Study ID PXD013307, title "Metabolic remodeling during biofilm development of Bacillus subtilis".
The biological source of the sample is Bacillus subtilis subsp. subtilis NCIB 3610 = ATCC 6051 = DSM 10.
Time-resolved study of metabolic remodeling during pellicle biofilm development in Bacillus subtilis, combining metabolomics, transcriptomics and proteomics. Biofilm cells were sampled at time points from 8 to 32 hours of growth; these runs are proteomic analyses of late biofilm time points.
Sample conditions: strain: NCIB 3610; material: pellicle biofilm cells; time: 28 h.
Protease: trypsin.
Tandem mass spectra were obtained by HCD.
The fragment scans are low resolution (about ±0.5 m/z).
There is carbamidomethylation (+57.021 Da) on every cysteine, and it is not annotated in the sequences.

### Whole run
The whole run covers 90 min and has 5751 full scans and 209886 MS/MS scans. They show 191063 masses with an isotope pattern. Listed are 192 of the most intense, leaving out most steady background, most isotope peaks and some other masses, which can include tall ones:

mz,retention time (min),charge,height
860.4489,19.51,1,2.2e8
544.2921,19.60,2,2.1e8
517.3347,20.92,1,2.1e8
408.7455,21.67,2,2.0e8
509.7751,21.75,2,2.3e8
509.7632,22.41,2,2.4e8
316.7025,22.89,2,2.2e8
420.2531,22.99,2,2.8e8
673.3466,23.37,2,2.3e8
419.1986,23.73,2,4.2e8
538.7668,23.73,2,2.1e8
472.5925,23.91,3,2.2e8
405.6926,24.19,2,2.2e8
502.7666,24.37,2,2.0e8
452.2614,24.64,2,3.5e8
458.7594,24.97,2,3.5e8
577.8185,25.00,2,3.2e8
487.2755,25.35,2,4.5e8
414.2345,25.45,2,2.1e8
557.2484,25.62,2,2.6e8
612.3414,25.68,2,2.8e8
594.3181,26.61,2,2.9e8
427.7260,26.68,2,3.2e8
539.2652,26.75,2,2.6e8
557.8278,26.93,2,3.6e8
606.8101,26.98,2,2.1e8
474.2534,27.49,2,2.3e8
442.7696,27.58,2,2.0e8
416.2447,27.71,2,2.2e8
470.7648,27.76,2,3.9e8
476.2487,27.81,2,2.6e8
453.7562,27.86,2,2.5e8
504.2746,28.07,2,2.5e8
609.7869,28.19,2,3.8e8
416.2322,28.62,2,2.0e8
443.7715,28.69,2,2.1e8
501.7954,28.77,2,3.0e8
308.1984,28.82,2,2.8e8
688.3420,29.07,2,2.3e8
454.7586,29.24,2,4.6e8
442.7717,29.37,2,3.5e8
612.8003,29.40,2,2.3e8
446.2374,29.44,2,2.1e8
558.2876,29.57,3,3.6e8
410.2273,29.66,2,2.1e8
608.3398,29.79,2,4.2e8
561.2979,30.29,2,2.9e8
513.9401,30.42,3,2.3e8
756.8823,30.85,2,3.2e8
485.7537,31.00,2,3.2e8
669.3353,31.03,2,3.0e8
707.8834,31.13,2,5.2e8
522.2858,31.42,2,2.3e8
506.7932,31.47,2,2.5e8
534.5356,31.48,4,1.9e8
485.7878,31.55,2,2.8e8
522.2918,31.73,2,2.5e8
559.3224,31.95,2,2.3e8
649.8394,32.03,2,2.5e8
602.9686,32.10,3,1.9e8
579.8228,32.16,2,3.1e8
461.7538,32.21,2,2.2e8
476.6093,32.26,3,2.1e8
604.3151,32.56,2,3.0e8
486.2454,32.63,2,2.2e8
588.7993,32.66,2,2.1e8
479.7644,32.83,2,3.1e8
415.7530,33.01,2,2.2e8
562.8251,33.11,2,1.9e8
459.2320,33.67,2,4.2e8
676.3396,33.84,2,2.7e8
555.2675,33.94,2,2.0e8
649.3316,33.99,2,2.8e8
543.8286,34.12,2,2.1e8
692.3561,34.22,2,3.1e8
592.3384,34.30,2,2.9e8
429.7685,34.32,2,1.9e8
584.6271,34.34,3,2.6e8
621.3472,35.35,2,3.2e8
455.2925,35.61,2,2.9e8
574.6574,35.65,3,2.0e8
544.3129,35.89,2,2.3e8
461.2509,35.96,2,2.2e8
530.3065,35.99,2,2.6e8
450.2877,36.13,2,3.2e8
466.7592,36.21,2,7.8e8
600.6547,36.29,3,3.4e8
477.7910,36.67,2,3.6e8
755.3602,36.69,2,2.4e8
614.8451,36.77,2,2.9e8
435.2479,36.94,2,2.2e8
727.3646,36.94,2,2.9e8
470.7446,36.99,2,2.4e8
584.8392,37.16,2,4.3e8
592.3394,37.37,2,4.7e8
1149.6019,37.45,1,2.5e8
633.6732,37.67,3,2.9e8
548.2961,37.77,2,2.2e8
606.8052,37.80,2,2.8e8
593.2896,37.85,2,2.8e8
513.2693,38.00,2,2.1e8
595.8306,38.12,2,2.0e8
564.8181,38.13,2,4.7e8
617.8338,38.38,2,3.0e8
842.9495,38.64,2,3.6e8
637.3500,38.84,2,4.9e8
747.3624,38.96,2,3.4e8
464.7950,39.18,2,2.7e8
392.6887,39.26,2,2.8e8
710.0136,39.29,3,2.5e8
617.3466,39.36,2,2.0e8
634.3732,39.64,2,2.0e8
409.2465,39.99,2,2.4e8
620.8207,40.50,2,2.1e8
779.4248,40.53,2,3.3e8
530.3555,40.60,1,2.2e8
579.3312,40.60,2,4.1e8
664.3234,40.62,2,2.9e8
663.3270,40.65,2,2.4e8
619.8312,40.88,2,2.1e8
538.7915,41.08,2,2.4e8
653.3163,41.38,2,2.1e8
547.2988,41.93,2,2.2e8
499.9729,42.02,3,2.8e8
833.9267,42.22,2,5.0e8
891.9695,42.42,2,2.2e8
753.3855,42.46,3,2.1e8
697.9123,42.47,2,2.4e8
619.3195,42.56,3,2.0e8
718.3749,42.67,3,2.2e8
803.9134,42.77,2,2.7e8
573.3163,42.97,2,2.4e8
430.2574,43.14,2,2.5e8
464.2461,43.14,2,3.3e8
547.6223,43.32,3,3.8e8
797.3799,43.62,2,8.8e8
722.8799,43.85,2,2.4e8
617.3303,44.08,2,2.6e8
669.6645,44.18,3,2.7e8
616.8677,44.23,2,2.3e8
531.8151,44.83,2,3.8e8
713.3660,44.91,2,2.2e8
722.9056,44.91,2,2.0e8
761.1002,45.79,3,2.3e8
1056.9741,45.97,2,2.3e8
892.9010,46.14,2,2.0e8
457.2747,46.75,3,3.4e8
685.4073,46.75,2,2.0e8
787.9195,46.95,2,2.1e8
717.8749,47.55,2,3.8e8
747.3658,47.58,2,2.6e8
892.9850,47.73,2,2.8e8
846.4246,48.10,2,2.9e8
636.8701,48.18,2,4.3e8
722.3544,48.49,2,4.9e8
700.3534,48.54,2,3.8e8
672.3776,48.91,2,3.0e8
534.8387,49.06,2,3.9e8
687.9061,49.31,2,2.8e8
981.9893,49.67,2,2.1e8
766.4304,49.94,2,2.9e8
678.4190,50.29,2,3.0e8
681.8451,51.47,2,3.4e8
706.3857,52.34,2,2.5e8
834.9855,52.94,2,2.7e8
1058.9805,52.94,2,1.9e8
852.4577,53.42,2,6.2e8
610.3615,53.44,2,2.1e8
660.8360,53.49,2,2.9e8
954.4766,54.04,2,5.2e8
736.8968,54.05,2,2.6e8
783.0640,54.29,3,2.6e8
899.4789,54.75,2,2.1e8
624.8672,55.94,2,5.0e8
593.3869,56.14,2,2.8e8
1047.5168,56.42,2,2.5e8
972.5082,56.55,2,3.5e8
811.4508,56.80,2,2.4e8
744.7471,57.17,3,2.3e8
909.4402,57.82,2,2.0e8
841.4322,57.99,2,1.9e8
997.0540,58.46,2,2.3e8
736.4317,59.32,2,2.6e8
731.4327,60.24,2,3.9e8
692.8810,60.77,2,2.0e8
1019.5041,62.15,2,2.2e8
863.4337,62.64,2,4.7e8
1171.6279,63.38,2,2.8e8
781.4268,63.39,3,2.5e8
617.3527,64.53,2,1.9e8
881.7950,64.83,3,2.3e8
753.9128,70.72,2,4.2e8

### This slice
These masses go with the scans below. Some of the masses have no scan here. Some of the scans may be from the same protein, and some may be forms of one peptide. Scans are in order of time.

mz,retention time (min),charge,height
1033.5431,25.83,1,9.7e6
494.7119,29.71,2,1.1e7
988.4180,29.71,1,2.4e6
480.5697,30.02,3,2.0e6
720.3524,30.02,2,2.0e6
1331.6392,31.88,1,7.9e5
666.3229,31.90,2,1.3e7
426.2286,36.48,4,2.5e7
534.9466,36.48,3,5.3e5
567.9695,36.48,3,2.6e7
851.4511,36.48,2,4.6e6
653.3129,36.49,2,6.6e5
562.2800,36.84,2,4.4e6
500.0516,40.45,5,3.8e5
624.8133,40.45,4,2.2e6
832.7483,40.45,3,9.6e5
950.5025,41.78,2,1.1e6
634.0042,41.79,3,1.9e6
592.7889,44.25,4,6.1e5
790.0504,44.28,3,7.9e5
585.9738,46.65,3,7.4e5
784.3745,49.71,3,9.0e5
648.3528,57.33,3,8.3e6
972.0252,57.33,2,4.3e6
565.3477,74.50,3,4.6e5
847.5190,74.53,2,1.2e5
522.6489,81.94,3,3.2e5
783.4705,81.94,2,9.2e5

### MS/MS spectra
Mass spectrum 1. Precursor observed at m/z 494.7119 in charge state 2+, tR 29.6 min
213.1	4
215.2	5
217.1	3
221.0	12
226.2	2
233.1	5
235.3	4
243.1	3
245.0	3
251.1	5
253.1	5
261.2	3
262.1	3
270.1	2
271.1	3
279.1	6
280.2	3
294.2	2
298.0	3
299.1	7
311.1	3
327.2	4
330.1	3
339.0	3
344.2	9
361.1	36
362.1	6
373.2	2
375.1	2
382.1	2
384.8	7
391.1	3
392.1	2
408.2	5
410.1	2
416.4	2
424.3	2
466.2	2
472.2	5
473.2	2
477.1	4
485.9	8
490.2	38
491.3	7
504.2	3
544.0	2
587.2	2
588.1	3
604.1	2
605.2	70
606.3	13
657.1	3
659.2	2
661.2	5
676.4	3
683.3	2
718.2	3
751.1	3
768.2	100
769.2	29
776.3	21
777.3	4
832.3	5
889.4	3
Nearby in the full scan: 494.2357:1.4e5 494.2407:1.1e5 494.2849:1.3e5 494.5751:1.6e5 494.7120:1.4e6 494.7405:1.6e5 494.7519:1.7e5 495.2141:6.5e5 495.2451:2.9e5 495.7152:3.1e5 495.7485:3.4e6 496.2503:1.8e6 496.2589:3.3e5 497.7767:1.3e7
Likeliest peptide: GYYDEWR
P(correct): 0.99
From: Uncharacterized protein YxnB (yxnB, O34704)
Peak identities:
- b2, 221.0
- y2-NH3, 344.2
- y2, 361.1
- y2 isotope, 362.1
- y3-H2O, 472.2
- y3, 490.2
- y3 isotope, 491.3
- y4-H2O, 587.2
- y4, 605.2
- y4 isotope, 606.3
- y5, 768.2
- y5 isotope, 769.2

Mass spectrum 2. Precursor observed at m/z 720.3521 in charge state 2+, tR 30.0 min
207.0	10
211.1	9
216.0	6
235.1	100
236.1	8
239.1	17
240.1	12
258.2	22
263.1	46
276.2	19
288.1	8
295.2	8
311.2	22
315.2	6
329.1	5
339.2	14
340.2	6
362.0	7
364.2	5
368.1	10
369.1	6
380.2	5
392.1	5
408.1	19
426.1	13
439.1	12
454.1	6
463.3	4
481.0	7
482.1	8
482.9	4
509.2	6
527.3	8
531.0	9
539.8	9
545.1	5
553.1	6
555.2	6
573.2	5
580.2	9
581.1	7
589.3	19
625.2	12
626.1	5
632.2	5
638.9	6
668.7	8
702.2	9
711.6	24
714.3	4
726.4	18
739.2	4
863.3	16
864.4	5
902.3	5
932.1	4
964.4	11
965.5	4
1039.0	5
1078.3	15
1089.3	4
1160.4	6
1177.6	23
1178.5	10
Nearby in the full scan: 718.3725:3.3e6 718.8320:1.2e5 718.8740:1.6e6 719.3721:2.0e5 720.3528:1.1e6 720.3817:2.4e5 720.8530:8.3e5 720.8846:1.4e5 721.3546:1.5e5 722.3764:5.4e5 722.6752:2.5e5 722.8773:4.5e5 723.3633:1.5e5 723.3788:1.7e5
Likeliest peptide: YVVNTHTWYEK
P(correct): 0.99
From: Uncharacterized protein YxnB (yxnB, O34704)
Peak identities:
- a2, 235.1
- y2-H2O, 258.2
- b2, 263.1
- y2, 276.2
- b3, 362.0
- b7++, 408.1
- y3, 439.1
- y8++, 539.8
- y9-H2O++, 580.2
- y9++, 589.3
- y4, 625.2
- y4 isotope, 626.1
- precursor-H2O++, 711.6
- b6, 714.3
- y5, 726.4
- y6, 863.3
- y6 isotope, 864.4
- y7, 964.4
- y7 isotope, 965.5
- y8, 1078.3
- y9-NH3, 1160.4
- y9, 1177.6
- y9 isotope, 1178.5

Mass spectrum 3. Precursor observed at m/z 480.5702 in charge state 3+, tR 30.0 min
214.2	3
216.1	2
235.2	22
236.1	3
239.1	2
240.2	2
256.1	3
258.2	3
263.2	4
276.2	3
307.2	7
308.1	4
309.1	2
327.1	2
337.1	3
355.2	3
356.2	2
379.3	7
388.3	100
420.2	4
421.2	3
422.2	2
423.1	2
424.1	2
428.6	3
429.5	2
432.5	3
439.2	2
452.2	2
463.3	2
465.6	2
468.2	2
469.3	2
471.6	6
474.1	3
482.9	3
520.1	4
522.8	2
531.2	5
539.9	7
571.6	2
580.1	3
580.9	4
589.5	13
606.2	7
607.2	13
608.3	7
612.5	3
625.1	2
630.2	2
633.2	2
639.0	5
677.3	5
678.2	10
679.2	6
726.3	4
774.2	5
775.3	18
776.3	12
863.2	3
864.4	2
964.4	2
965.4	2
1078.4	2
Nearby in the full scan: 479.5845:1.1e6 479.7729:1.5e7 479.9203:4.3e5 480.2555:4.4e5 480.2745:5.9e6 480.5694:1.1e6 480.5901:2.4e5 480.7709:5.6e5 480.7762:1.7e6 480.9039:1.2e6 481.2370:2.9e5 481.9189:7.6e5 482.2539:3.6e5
The same neutral mass as scan 2, at another charge and at about the same time. The peaks in common include scan 2's b2, y2, y3, y5, y7, y8, y8++ and y9++.
Likeliest peptide: YVVNTHTWYEK
P(correct): 0.99
From: Uncharacterized protein YxnB (yxnB, O34704)
Peak identities:
- a2, 235.2
- y2-H2O, 258.2
- b2, 263.2
- y2, 276.2
- y6++, 432.5
- y3, 439.2
- y7++, 482.9
- y8++, 539.9
- y9++, 589.5
- y4-H2O, 607.2
- y5, 726.3
- y7, 964.4
- y7 isotope, 965.4
- y8, 1078.4

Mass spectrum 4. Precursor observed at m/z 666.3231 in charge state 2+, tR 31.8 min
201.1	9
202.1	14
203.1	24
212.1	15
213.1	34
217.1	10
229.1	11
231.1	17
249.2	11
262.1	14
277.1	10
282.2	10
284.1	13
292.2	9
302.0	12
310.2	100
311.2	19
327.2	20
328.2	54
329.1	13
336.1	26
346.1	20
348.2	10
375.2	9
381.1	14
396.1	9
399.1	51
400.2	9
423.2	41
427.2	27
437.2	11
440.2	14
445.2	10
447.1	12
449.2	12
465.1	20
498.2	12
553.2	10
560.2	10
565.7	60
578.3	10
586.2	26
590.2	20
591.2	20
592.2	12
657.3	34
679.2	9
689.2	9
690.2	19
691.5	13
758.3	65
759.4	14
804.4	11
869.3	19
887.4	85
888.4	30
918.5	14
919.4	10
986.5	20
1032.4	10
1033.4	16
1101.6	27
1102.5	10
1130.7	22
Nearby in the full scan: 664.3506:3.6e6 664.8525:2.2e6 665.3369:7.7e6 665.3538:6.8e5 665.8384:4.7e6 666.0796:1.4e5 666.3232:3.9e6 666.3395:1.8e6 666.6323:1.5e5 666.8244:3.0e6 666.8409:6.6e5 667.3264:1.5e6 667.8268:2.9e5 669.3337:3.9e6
Likeliest peptide: ETDVETAYIYK
P(correct): 0.99
From: Uncharacterized protein YxnB (yxnB, O34704)
Peak identities:
- a2, 203.1
- b2-H2O, 213.1
- b2, 231.1
- y2-H2O, 292.2
- y2, 310.2
- b3-H2O, 328.2
- b3, 346.1
- y3, 423.2
- b4-H2O, 427.2
- b4, 445.2
- y4, 586.2
- y6, 758.3
- y6 isotope, 759.4
- y7, 887.4
- y7 isotope, 888.4
- y8, 986.5
- y9, 1101.6
- y9 isotope, 1102.5

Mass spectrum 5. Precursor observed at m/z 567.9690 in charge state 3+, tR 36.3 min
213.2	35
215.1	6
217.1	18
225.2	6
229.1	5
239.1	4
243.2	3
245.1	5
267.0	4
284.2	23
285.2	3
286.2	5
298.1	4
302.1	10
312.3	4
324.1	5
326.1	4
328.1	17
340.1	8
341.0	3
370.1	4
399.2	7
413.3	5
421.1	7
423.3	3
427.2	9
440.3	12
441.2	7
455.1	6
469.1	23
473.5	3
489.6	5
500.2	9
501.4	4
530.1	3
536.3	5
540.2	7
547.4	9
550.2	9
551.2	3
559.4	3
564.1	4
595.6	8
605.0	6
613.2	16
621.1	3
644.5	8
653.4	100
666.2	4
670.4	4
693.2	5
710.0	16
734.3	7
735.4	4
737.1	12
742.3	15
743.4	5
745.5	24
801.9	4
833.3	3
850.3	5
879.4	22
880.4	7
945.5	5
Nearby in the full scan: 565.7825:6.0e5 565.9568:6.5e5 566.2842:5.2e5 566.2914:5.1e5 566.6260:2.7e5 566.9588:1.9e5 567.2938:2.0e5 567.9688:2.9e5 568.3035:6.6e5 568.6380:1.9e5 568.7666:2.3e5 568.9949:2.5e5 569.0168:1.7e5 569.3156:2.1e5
Likeliest peptide: VLALPDDVHELSTHR
P(correct): 0.99
From: Uncharacterized protein YxnB (yxnB, O34704)
Peak identities:
- b2, 213.2
- b3, 284.2
- y3, 413.3
- y7++, 440.3
- y4, 500.2
- y9++, 547.4
- y5, 613.2
- y11++, 653.4
- y12++, 710.0
- y6, 742.3
- y6 isotope, 743.4
- y13++, 745.5
- y14++, 801.9
- y7, 879.4
- y7 isotope, 880.4

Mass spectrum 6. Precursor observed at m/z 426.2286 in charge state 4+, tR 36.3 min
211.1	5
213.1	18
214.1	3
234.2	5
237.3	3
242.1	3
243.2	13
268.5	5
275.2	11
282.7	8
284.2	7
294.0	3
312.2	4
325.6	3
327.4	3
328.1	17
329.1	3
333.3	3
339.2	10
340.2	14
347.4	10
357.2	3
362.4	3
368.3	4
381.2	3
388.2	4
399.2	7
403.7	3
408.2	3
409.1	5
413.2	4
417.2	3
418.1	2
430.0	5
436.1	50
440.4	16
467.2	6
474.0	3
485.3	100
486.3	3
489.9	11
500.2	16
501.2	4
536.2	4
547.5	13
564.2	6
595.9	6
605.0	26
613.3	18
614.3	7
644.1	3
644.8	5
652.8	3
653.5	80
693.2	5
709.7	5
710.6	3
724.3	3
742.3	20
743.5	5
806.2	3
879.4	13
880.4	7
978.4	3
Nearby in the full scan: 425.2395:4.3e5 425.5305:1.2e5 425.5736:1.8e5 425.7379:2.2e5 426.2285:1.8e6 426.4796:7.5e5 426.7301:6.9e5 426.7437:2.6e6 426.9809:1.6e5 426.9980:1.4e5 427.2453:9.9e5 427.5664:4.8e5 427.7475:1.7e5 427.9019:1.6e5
Same neutral mass as scan 5, in a different charge state and at about the same time. Recurring here: scan 5's y3, y4, y5, y6, y7, y7++, y9++ and y11++.
Likeliest peptide: VLALPDDVHELSTHR
P(correct): 0.99
From: Uncharacterized protein YxnB (yxnB, O34704)
Peak identities:
- b2, 213.1
- b3, 284.2
- y2, 312.2
- y3, 413.2
- y11+++, 436.1
- y7++, 440.4
- y8++, 489.9
- y4, 500.2
- y4 isotope, 501.2
- y9++, 547.5
- y10++, 605.0
- y5, 613.3
- y5 isotope, 614.3
- y11++, 653.5
- y6, 742.3
- y6 isotope, 743.5
- y7, 879.4
- y7 isotope, 880.4
- y8, 978.4

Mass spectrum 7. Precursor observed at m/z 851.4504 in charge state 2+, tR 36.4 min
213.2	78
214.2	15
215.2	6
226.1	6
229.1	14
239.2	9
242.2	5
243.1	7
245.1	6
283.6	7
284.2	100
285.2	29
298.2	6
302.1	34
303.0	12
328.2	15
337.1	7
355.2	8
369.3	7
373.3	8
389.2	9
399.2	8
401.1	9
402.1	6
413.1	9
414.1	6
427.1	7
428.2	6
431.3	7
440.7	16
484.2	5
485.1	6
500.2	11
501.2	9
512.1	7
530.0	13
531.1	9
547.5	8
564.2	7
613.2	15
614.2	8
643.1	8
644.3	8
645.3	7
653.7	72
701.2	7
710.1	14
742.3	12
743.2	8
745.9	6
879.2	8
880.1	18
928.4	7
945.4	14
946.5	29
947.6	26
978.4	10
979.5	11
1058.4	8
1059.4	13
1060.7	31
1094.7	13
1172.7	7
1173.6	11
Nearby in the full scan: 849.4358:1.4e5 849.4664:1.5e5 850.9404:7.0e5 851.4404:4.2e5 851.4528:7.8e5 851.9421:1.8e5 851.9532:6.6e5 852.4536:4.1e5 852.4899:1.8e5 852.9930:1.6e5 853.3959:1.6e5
The same neutral mass as scan 6, at another charge and at about the same time. Shared peaks include scan 6's b3, y3, y4, y5, y6, y7, y8 and y11++.
Likeliest peptide: VLALPDDVHELSTHR
P(correct): 0.99
From: Uncharacterized protein YxnB (yxnB, O34704)
Peak identities:
- b2, 213.2
- b3, 284.2
- a4, 369.3
- y3, 413.1
- y4, 500.2
- y5, 613.2
- y5 isotope, 614.2
- y11++, 653.7
- y12++, 710.1
- y6, 742.3
- y7, 879.2
- y8, 978.4

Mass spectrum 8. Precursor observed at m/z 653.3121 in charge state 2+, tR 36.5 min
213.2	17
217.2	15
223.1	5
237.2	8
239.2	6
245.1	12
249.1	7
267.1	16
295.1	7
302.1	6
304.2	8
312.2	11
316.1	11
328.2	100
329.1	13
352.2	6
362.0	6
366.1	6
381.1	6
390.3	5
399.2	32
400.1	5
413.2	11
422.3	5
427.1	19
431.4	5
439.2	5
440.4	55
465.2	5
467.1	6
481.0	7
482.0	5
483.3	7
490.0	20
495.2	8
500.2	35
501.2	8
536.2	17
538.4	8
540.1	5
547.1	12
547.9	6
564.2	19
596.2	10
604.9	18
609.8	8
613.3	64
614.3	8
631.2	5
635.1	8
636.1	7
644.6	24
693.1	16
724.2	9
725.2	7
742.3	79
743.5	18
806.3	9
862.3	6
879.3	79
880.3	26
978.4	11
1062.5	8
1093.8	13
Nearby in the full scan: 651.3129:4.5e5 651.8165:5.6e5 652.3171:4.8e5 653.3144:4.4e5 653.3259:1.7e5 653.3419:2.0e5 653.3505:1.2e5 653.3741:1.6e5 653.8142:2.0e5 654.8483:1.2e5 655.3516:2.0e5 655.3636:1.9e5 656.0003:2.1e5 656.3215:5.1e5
Compared with scan 5, the neutral mass is about 396.28 Da lighter. The two peak together, so the shorter may have broken off the longer in the ion source. The peaks in common include scan 5's y3, y4, y5, y6, y7 and y7++.
Likeliest peptide: PDDVHELSTHR
P(correct): 0.99
From: Uncharacterized protein YxnB (yxnB, O34704)
Peak identities:
- b2, 213.2
- y2-NH3, 295.1
- y2, 312.2
- b3, 328.2
- a4, 399.2
- y3, 413.2
- b4, 427.1
- y7++, 440.4
- y4-NH3, 483.3
- y8++, 490.0
- y4, 500.2
- y4 isotope, 501.2
- a5, 536.2
- b5, 564.2
- y10++, 604.9
- y5, 613.3
- y5 isotope, 614.3
- precursor-H2O++, 644.6
- b6, 693.1
- y6, 742.3
- y6 isotope, 743.5
- b7, 806.3
- y7-NH3, 862.3
- y7, 879.3
- y7 isotope, 880.3
- y8, 978.4

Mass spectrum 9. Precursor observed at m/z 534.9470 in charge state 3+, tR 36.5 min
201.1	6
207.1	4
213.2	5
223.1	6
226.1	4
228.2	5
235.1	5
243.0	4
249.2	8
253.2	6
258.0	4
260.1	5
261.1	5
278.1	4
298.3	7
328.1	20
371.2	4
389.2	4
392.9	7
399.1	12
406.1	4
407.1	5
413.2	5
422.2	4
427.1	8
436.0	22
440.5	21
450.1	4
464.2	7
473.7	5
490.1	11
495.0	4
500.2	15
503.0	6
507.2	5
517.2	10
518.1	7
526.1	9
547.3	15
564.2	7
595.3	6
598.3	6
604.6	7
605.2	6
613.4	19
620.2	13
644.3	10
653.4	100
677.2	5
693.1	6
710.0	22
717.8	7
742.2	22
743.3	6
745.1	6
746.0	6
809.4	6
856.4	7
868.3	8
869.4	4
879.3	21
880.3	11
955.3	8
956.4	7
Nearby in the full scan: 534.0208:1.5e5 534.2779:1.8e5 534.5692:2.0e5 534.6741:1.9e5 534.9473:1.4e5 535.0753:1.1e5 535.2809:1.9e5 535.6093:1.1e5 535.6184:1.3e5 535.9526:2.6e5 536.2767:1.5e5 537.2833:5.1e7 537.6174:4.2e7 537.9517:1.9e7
Against scan 5, this peptide measures about 99.07 Da lighter. The two peak together, so the shorter may have broken off the longer in the ion source. Recurring here: that scan's y4, y5, y6, y7, y7++, y9++, y11++ and y12++.
Likeliest peptide: LALPDDVHELSTHR
P(correct): 0.99
From: Uncharacterized protein YxnB (yxnB, O34704)
Peak identities:
- y3, 413.2
- y11+++, 436.0
- y7++, 440.5
- y8++, 490.1
- y4, 500.2
- y9++, 547.3
- y5, 613.4
- y11-H2O++, 644.3
- y11++, 653.4
- y12++, 710.0
- y6, 742.2
- y6 isotope, 743.3
- y7, 879.3
- y7 isotope, 880.3

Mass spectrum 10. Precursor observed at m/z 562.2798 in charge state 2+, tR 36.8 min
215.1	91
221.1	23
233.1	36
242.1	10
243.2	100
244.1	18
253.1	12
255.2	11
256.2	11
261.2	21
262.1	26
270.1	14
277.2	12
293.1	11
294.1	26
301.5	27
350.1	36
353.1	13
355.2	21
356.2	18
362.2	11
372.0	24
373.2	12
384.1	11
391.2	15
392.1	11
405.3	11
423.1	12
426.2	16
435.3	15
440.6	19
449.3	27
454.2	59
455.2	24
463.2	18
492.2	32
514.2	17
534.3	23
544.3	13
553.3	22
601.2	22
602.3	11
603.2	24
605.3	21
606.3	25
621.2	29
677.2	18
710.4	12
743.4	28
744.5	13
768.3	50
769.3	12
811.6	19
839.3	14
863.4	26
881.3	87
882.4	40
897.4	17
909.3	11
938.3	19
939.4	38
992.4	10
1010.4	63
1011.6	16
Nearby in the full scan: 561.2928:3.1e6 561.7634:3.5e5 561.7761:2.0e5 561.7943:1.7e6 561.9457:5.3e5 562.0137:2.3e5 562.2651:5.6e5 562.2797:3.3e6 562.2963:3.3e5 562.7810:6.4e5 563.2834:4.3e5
Likeliest peptide: IELFETEDK
P(correct): 0.99
From: Uncharacterized protein YxnB (yxnB, O34704)
Peak identities:
- a2, 215.1
- b2, 243.2
- y2, 262.1
- b3, 356.2
- y3, 391.2
- y4, 492.2
- precursor-H2O++, 553.3
- y5-H2O, 603.2
- y5, 621.2
- y6, 768.3
- y6 isotope, 769.3
- y7, 881.3
- y7 isotope, 882.4
- y8-H2O, 992.4
- y8, 1010.4
- y8 isotope, 1011.6

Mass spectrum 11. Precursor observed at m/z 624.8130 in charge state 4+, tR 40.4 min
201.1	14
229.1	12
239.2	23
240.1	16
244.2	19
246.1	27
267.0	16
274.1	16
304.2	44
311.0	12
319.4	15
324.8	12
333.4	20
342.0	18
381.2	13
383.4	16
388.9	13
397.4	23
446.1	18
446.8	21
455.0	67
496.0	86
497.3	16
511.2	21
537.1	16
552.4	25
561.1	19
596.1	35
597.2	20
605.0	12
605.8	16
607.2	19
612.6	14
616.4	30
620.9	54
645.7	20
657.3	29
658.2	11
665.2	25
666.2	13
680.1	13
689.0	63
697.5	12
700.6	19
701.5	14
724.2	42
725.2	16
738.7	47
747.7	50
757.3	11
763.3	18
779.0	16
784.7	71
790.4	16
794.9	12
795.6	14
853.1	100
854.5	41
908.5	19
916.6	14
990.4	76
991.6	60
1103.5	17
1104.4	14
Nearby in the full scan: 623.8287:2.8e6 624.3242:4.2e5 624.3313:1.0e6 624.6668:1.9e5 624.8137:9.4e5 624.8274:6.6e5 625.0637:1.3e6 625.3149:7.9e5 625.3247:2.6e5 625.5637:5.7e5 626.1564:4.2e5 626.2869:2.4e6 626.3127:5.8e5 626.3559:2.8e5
Likeliest peptide: KQGLTHQDIVSWIHEQYEER
P(correct): 0.99
From: Uncharacterized protein YxnB (yxnB, O34704)
Peak identities:
- y2, 304.2
- b6++, 333.4
- b8++, 455.0
- b9++ or b5-NH3, 511.2
- b10++, 561.1
- y4, 596.1
- b6, 665.2
- b6 isotope, 666.2
- y10++, 689.0
- b12++, 697.5
- y5, 724.2
- y5 isotope, 725.2
- y11++, 738.7
- y12++, 794.9
- y6, 853.1
- b8, 908.5
- y14++, 916.6
- y7, 990.4
- y8, 1103.5
- y8 isotope, 1104.4

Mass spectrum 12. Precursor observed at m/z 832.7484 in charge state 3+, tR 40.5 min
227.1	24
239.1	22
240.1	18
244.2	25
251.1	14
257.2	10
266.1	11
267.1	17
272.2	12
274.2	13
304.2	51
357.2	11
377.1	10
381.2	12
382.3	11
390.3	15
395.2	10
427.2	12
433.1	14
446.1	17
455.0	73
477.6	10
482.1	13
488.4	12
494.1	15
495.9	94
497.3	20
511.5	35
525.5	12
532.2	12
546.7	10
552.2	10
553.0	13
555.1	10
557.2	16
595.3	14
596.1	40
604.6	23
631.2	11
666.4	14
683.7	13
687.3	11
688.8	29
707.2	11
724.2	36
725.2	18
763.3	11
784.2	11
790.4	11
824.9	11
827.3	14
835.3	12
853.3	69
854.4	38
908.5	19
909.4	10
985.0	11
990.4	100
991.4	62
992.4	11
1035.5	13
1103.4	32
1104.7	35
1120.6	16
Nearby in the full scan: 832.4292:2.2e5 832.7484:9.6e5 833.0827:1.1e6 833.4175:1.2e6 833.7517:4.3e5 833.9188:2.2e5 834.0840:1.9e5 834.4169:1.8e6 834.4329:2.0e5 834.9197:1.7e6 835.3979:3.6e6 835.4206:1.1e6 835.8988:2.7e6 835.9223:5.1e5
Same neutral mass as scan 11, in a different charge state and at about the same time. Shared peaks include scan 11's b8, b8++, y2, y4, y5, y6, y7 and y8.
Likeliest peptide: KQGLTHQDIVSWIHEQYEER
P(correct): 0.99
From: Uncharacterized protein YxnB (yxnB, O34704)
Peak identities:
- b2-H2O, 239.1
- b2, 257.2
- y2, 304.2
- b4, 427.2
- y3, 433.1
- b8++, 455.0
- y7++, 495.9
- b9++, 511.5
- y4, 596.1
- b11++, 604.6
- y5-NH3, 707.2
- y5, 724.2
- y5 isotope, 725.2
- y6-H2O, 835.3
- y6, 853.3
- y6 isotope, 854.4
- b8, 908.5
- b8 isotope, 909.4
- y15++, 985.0
- y7, 990.4
- y7 isotope, 991.4
- y16++, 1035.5
- y8, 1103.4
- b10 or y18++, 1120.6

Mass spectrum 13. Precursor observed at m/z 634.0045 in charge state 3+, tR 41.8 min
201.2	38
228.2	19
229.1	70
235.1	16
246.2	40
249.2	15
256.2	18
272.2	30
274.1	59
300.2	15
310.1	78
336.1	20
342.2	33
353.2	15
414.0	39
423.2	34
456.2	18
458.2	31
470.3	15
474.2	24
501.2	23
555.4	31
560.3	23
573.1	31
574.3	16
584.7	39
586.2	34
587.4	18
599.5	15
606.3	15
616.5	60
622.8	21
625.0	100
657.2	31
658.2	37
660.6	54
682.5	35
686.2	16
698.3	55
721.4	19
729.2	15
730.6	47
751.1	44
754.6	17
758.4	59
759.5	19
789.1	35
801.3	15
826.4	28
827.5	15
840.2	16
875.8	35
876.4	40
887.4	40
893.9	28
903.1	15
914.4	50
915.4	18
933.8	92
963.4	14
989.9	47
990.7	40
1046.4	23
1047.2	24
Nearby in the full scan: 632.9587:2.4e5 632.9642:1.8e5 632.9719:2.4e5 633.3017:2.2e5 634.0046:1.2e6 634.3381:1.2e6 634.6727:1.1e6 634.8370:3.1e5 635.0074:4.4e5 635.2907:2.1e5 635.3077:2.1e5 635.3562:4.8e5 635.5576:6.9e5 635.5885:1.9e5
Against scan 4, this peptide measures about 568.36 Da heavier. Recurring here: scan 4's y2, y3, y4, y6 and y7. Moved by the same mass: scan 4's b3 to 914.4 (b8 here).
Likeliest peptide: IDIVKETDVETAYIYK
P(correct): 0.99
From: Uncharacterized protein YxnB (yxnB, O34704)
Peak identities:
- a2, 201.2
- b2, 229.1
- y2, 310.1
- b3, 342.2
- y3, 423.2
- b8++, 458.2
- y4, 586.2
- b11++, 622.8
- y5, 657.2
- b12++, 658.2
- b6, 698.3
- y12-H2O++, 721.4
- y12++, 730.6
- y6, 758.4
- y6 isotope, 759.5
- y7, 887.4
- y15++, 893.9
- b8, 914.4
- b8 isotope, 915.4

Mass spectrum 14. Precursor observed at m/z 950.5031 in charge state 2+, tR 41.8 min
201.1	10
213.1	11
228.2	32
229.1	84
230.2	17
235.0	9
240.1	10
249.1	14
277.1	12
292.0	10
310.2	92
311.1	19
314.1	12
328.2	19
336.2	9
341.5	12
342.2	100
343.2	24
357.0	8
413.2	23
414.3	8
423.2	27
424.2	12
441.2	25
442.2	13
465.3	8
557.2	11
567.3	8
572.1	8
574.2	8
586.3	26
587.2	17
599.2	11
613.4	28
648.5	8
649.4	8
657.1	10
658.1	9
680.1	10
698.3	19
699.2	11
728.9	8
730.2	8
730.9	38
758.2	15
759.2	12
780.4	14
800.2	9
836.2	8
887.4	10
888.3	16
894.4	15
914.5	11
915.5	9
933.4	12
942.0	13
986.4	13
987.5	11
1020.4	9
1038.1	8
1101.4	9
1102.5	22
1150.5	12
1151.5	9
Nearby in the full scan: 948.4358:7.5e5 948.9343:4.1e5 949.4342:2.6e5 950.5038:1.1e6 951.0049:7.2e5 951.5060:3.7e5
Same neutral mass as scan 13, at another charge and at about the same time. The peaks in common include scan 13's b2, b3, b6, b8, y2, y4, y6 and y7.
Likeliest peptide: IDIVKETDVETAYIYK
P(correct): 0.99
From: Uncharacterized protein YxnB (yxnB, O34704)
Peak identities:
- a2, 201.1
- b2, 229.1
- y2-H2O, 292.0
- y2, 310.2
- a3, 314.1
- b3, 342.2
- a4, 413.2
- y3 or b4-H2O, 423.2
- b4, 441.2
- y4, 586.3
- b6, 698.3
- b6 isotope, 699.2
- y6, 758.2
- y14++, 836.2
- y7, 887.4
- b8, 914.5
- y8, 986.4
- y9, 1101.4

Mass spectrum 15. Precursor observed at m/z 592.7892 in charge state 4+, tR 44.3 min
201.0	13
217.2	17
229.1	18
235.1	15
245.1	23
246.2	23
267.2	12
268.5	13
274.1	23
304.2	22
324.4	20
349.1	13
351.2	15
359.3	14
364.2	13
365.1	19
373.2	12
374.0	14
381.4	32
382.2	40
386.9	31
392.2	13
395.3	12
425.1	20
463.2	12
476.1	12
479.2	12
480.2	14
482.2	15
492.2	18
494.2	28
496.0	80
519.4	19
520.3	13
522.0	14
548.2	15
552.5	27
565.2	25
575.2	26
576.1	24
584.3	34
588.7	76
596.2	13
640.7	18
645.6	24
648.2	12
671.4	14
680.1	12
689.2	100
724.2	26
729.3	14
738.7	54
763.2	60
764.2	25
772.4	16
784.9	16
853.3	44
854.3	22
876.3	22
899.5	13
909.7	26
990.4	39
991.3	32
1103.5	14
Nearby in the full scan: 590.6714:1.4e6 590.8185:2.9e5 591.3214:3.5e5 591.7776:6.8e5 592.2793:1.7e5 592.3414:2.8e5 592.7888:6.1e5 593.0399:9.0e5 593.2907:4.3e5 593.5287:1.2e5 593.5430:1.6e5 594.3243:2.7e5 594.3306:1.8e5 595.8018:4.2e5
Against scan 11, the neutral mass is about 128.10 Da lighter. Shared peaks include that scan's y2, y4, y5, y6, y7, y8 and y11++.
Likeliest peptide: QGLTHQDIVSWIHEQYEER
P(correct): 0.99
From: Uncharacterized protein YxnB (yxnB, O34704)
Peak identities:
- y3++, 217.2
- y2, 304.2
- b4-H2O, 382.2
- y4, 596.2
- y9++, 645.6
- b6-NH3, 648.2
- y10++ or b17+++, 689.2
- y5, 724.2
- y11++, 738.7
- y6, 853.3
- y6 isotope, 854.3
- b8-NH3, 876.3
- y7, 990.4
- y8, 1103.5

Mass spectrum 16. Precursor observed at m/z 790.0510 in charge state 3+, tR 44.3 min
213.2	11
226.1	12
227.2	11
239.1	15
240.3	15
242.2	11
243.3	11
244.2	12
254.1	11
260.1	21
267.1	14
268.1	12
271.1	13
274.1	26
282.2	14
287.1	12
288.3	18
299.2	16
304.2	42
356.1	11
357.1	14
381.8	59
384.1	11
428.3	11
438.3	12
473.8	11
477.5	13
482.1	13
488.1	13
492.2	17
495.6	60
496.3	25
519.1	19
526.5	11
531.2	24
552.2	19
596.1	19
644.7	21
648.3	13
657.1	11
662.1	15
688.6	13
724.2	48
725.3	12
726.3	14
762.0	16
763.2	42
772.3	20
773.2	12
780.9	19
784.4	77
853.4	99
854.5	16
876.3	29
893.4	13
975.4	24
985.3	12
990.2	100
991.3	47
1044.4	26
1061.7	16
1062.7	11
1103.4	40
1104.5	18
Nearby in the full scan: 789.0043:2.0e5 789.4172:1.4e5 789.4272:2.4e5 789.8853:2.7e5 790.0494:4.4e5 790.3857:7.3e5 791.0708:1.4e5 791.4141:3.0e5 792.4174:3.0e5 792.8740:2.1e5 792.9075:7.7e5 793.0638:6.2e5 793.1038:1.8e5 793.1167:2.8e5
Same neutral mass as scan 15, at another charge and at about the same time. Shared peaks include that scan's y2, y4, y5, y6, y7 and y8.
Likeliest peptide: QGLTHQDIVSWIHEQYEER
P(correct): 0.99
From: Uncharacterized protein YxnB (yxnB, O34704)
Peak identities:
- a3, 271.1
- y2-NH3, 287.1
- b3, 299.2
- y2, 304.2
- y7++, 495.6
- b5-H2O, 519.1
- y8++, 552.2
- y4, 596.1
- b6-NH3, 648.3
- y10++, 688.6
- y5, 724.2
- y5 isotope, 725.3
- b7-NH3, 763.2
- y6, 853.4
- y6 isotope, 854.5
- b8-NH3, 876.3
- b8, 893.4
- y15++, 985.3
- y7, 990.2
- y7 isotope, 991.3
- y8, 1103.4
- y8 isotope, 1104.5

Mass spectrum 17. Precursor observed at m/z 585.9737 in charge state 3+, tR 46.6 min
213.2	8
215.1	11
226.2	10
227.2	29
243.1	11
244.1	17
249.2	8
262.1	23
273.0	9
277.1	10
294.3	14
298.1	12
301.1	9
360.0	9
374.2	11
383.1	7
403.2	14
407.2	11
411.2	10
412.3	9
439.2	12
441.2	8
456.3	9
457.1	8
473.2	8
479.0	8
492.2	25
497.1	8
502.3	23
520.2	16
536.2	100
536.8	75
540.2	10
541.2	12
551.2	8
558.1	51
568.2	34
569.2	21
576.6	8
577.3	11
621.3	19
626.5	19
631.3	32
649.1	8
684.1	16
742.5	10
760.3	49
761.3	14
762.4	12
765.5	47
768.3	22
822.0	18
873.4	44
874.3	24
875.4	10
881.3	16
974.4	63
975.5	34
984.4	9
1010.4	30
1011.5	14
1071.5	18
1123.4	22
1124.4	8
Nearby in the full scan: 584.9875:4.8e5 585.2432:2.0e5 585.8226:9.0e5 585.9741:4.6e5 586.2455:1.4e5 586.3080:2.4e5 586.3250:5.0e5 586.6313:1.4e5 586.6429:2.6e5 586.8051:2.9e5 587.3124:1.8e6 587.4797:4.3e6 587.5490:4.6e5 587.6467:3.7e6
Relative to scan 10, this peptide measures about 632.35 Da heavier. The peaks in common include that scan's y2, y4, y5, y6, y7 and y8.
Likeliest peptide: LLYDKIELFETEDK
P(correct): 0.99
From: Uncharacterized protein YxnB (yxnB, O34704)
Peak identities:
- b2, 227.2
- y2-H2O, 244.1
- y2, 262.1
- y3-NH3 or b6++, 374.2
- y7++, 441.2
- y4, 492.2
- b9++, 568.2
- y5, 621.3
- y10++, 626.5
- y11++, 684.1
- y12++, 765.5
- y6, 768.3
- y13++, 822.0
- y7, 881.3
- y8, 1010.4
- y8 isotope, 1011.5
- y9, 1123.4
- y9 isotope, 1124.4

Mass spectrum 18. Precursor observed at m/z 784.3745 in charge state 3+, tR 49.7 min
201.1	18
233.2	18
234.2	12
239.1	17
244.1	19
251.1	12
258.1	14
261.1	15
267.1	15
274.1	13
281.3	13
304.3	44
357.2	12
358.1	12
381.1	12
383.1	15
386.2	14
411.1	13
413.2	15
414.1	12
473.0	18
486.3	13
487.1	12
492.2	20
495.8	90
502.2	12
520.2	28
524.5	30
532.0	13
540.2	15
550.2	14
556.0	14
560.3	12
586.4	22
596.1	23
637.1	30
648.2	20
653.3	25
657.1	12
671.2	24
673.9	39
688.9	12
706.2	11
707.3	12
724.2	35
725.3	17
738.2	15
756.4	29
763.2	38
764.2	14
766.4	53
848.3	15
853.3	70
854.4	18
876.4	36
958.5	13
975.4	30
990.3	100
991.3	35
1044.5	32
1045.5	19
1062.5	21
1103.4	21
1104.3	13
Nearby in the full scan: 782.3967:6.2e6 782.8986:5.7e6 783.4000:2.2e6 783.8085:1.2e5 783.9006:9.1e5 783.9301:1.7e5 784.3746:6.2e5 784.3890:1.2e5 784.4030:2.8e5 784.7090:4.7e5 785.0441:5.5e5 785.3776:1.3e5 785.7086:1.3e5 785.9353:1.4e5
Compared with scan 15, this peptide measures about 17.03 Da lighter. Shared peaks include scan 15's y2, y4, y5, y6, y7, y8 and y11++.
Likeliest peptide: (pyro)-QGLTHQDIVSWIHEQYEER
P(correct): 0.99
From: Uncharacterized protein YxnB (yxnB, O34704)
Peak identities:
- y2, 304.3
- b4, 383.1
- a5, 492.2
- y7++, 495.8
- b5, 520.2
- b10++, 532.0
- y4, 596.1
- b6, 648.2
- y10++, 688.9
- y5-NH3, 707.3
- y5, 724.2
- y5 isotope, 725.3
- y11++, 738.2
- b7, 763.2
- b7 isotope, 764.2
- y6, 853.3
- y6 isotope, 854.4
- b8, 876.4
- b9, 975.4
- y7, 990.3
- y7 isotope, 991.3
- b10-H2O, 1044.5
- b10-H2O isotope, 1045.5
- b10, 1062.5
- y8, 1103.4
- y8 isotope, 1104.3

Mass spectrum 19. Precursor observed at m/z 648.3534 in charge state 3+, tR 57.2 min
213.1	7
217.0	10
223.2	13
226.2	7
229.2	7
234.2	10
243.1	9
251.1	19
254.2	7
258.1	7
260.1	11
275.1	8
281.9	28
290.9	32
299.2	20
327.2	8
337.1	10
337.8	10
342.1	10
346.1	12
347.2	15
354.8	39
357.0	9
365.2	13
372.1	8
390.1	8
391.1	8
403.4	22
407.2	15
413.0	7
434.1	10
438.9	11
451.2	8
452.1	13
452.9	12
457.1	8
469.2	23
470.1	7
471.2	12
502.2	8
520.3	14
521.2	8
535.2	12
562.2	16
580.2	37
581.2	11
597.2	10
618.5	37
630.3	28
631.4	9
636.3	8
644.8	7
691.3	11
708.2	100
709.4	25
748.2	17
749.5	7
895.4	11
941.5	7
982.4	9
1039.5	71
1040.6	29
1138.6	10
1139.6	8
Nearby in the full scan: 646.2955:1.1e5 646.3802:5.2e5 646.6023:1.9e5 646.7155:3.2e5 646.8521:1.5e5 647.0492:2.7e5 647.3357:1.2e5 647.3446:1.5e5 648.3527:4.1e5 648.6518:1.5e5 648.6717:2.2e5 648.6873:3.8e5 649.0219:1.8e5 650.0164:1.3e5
Likeliest peptide: HINSQQPVGSFVELFIK
P(correct): 0.99
From: Uncharacterized protein YxnB (yxnB, O34704)
Peak identities:
- y2-NH3, 243.1
- b2, 251.1
- y2, 260.1
- b5++, 290.9
- a3, 337.1
- b3-H2O, 347.2
- b6++, 354.8
- b3, 365.2
- y3-NH3, 390.1
- b7++, 403.4
- y3, 407.2
- b4-H2O, 434.1
- b4, 452.1
- y4, 520.3
- b5-H2O, 562.2
- b5, 580.2
- b5 isotope, 581.2
- y11++, 618.5
- b6-NH3, 691.3
- b6, 708.2
- b6 isotope, 709.4
- y7, 895.4
- y8, 982.4
- y9, 1039.5
- y9 isotope, 1040.6
- y10, 1138.6
- y10 isotope, 1139.6

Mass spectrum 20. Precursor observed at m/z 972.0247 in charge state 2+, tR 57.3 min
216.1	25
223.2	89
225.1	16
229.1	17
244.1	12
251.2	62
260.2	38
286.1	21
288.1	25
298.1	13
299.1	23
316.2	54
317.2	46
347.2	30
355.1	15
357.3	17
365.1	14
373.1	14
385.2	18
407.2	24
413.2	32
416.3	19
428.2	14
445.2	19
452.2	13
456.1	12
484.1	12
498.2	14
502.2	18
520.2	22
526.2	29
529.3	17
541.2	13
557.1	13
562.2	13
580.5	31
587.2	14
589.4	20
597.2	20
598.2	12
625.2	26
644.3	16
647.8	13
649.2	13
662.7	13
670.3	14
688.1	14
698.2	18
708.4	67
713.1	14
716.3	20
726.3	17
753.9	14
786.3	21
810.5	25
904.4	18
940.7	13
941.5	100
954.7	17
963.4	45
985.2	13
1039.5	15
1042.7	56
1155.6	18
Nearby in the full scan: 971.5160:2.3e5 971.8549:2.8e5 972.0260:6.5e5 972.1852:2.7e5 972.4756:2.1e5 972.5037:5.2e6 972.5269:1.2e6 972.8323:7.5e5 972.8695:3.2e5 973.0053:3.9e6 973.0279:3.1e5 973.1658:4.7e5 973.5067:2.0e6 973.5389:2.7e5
Same neutral mass as scan 19, in a different charge state and at about the same time. Recurring here: that scan's b2, b3, b4, b5, b6, y2, y3 and y9.
Likeliest peptide: HINSQQPVGSFVELFIK
P(correct): 0.99
From: Uncharacterized protein YxnB (yxnB, O34704)
Peak identities:
- a2, 223.2
- b2, 251.2
- y2, 260.2
- b3-H2O, 347.2
- b3, 365.1
- y3, 407.2
- b4, 452.2
- y4 or y9++, 520.2
- b5-H2O, 562.2
- b5, 580.5
- b6, 708.4
- b8, 904.4
- precursor-H2O++, 963.4
- y9, 1039.5

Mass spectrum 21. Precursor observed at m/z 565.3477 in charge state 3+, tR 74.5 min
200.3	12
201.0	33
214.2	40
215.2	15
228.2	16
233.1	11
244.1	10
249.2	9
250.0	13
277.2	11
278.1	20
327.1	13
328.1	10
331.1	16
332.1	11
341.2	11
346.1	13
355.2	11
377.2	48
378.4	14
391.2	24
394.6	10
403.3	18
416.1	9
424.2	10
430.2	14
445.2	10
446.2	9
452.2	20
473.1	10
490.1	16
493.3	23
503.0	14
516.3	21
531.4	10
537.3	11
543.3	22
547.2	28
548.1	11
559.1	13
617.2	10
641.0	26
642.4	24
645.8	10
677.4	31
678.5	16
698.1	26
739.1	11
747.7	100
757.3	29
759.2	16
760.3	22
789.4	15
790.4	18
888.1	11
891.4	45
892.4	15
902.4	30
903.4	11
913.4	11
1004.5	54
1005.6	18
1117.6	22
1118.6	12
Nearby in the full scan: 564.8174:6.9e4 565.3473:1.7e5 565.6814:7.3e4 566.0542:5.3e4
Likeliest peptide: SIVNYIITLLAFAKK
P(correct): 0.99
From: Uncharacterized protein YxnB (yxnB, O34704)
Peak identities:
- b2, 201.0
- y3, 346.1
- y4, 493.3
- y9++, 503.0
- y11++, 641.0
- y6, 677.4
- y6 isotope, 678.5
- y12++, 698.1
- y13++, 747.7
- y7, 790.4
- y8, 891.4
- y8 isotope, 892.4
- y9, 1004.5
- y9 isotope, 1005.6
- y10, 1117.6
- y10 isotope, 1118.6

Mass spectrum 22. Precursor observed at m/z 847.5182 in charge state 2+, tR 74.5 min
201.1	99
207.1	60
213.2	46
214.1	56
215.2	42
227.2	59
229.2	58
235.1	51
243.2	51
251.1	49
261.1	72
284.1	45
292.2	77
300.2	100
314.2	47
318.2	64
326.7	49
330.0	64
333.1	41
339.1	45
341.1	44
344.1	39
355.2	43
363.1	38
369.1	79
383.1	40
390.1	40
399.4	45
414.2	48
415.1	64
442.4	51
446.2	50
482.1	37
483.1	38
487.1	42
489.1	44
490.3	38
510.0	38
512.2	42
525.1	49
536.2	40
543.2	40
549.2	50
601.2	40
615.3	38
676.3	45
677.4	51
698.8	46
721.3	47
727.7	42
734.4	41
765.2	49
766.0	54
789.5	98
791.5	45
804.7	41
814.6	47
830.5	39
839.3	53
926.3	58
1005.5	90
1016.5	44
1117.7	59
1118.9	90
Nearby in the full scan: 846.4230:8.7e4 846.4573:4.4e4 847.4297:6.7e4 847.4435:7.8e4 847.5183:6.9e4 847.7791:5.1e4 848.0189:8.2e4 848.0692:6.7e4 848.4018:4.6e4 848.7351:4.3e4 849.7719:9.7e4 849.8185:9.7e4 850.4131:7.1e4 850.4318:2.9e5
The same neutral mass as scan 21, in a different charge state and at about the same time. Recurring here: that scan's b2, y6 and y10.
Likeliest peptide: SIVNYIITLLAFAKK
P(correct): 0.90
From: Uncharacterized protein YxnB (yxnB, O34704)
Peak identities:
- b2, 201.1
- b3, 300.2
- b4, 414.2
- y6, 677.4
- y10, 1117.7

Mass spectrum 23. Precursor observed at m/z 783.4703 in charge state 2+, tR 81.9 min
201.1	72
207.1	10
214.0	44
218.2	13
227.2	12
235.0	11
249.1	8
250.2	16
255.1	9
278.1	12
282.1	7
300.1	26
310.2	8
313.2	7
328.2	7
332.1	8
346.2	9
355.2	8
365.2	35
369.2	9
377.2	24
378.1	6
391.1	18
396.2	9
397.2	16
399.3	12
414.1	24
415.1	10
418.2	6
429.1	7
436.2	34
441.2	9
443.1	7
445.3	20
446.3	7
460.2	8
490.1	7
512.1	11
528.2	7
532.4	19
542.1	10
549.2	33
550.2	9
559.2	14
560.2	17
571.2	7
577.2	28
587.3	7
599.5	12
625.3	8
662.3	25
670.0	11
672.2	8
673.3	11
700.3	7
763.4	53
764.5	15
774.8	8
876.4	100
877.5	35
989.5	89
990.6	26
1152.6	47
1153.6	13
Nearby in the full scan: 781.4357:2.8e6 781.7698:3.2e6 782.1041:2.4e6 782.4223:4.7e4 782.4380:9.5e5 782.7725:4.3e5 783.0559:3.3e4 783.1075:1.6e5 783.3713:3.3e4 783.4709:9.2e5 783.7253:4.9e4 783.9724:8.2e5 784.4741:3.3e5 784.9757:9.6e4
Compared with scan 21, the neutral mass is about 128.10 Da lighter. Recurring here: that scan's b2. Moved by the same mass: that scan's y3 to 218.2 (y2 here), y4 to 365.2 (y3 here), y6 to 549.2 (y5 here), y7 to 662.3 (y6 here), y8 to 763.4 (y7 here).
Likeliest peptide: SIVNYIITLLAFAK
P(correct): 0.99
From: Uncharacterized protein YxnB (yxnB, O34704)
Peak identities:
- b2, 201.1
- y2, 218.2
- b3-H2O, 282.1
- b3, 300.1
- y3, 365.2
- b4-H2O, 396.2
- b4-NH3, 397.2
- b4, 414.1
- y4-H2O, 418.2
- y4, 436.2
- y5, 549.2
- y5 isotope, 550.2
- b5-H2O, 559.2
- b5-NH3, 560.2
- b5, 577.2
- y6, 662.3
- b6-H2O, 672.2
- b6-NH3, 673.3
- y7, 763.4
- y7 isotope, 764.5
- y8, 876.4
- y8 isotope, 877.5
- y9, 989.5
- y9 isotope, 990.6
- y10, 1152.6
- y10 isotope, 1153.6

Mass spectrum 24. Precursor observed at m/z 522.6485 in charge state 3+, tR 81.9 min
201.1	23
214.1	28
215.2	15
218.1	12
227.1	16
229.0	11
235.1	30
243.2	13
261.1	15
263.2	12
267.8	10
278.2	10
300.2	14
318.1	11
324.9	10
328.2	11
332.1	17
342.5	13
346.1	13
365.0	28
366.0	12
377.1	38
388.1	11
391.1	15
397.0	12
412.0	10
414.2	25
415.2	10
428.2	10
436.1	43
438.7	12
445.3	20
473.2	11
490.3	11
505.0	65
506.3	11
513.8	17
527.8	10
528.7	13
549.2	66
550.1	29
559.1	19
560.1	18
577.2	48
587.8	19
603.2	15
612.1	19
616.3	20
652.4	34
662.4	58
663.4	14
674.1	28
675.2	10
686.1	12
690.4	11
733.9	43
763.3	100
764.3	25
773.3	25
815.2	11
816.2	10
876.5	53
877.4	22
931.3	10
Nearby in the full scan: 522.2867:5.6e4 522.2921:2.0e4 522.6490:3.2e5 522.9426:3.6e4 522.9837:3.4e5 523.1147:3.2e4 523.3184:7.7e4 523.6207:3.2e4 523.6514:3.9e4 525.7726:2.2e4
The same neutral mass as scan 23, in a different charge state and at about the same time. The peaks in common include scan 23's b5, y2, y3, y4, y5, y6, y7 and y8.
Likeliest peptide: SIVNYIITLLAFAK
P(correct): 0.99
From: Uncharacterized protein YxnB (yxnB, O34704)
Peak identities:
- y2, 218.1
- y3, 365.0
- b4, 414.2
- y4, 436.1
- y8++, 438.7
- y5, 549.2
- y5 isotope, 550.1
- b5-H2O, 559.1
- b5, 577.2
- y6, 662.4
- y6 isotope, 663.4
- y7, 763.3
- y7 isotope, 764.3
- y8, 876.5
- y8 isotope, 877.4

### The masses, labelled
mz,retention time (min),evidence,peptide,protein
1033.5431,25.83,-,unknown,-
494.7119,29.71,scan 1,GYYDEWR,yxnB
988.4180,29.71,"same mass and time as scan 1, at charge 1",GYYDEWR,yxnB
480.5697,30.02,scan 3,YVVNTHTWYEK,yxnB
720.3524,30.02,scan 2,YVVNTHTWYEK,yxnB
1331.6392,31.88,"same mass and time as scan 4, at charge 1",ETDVETAYIYK,yxnB
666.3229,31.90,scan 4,ETDVETAYIYK,yxnB
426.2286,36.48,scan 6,VLALPDDVHELSTHR,yxnB
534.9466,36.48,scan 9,LALPDDVHELSTHR,yxnB
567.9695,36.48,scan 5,VLALPDDVHELSTHR,yxnB
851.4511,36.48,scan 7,VLALPDDVHELSTHR,yxnB
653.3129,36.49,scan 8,PDDVHELSTHR,yxnB
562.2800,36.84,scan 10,IELFETEDK,yxnB
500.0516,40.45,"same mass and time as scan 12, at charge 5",KQGLTHQDIVSWIHEQYEER,yxnB
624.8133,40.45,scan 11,KQGLTHQDIVSWIHEQYEER,yxnB
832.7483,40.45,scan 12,KQGLTHQDIVSWIHEQYEER,yxnB
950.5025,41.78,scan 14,IDIVKETDVETAYIYK,yxnB
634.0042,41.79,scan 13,IDIVKETDVETAYIYK,yxnB
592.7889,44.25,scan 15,QGLTHQDIVSWIHEQYEER,yxnB
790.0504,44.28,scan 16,QGLTHQDIVSWIHEQYEER,yxnB
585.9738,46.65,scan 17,LLYDKIELFETEDK,yxnB
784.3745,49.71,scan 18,(pyro)-QGLTHQDIVSWIHEQYEER,yxnB
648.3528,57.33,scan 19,HINSQQPVGSFVELFIK,yxnB
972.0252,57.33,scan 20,HINSQQPVGSFVELFIK,yxnB
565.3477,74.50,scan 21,SIVNYIITLLAFAKK,yxnB
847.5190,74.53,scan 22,SIVNYIITLLAFAKK,yxnB
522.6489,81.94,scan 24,SIVNYIITLLAFAK,yxnB
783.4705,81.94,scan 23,SIVNYIITLLAFAK,yxnB

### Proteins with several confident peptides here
- Scans 1, 2, 3, 4, 5, 6, 7, 8, 9, 10, 11, 12, 13, 14, 15, 16, 17, 18, 19, 20, 21, 22, 23 and 24: 14 peptides of Uncharacterized protein YxnB (yxnB, O34704). These scans cover residues 6-20, 23-80, 84-108 and 143-158 of its 160 residues.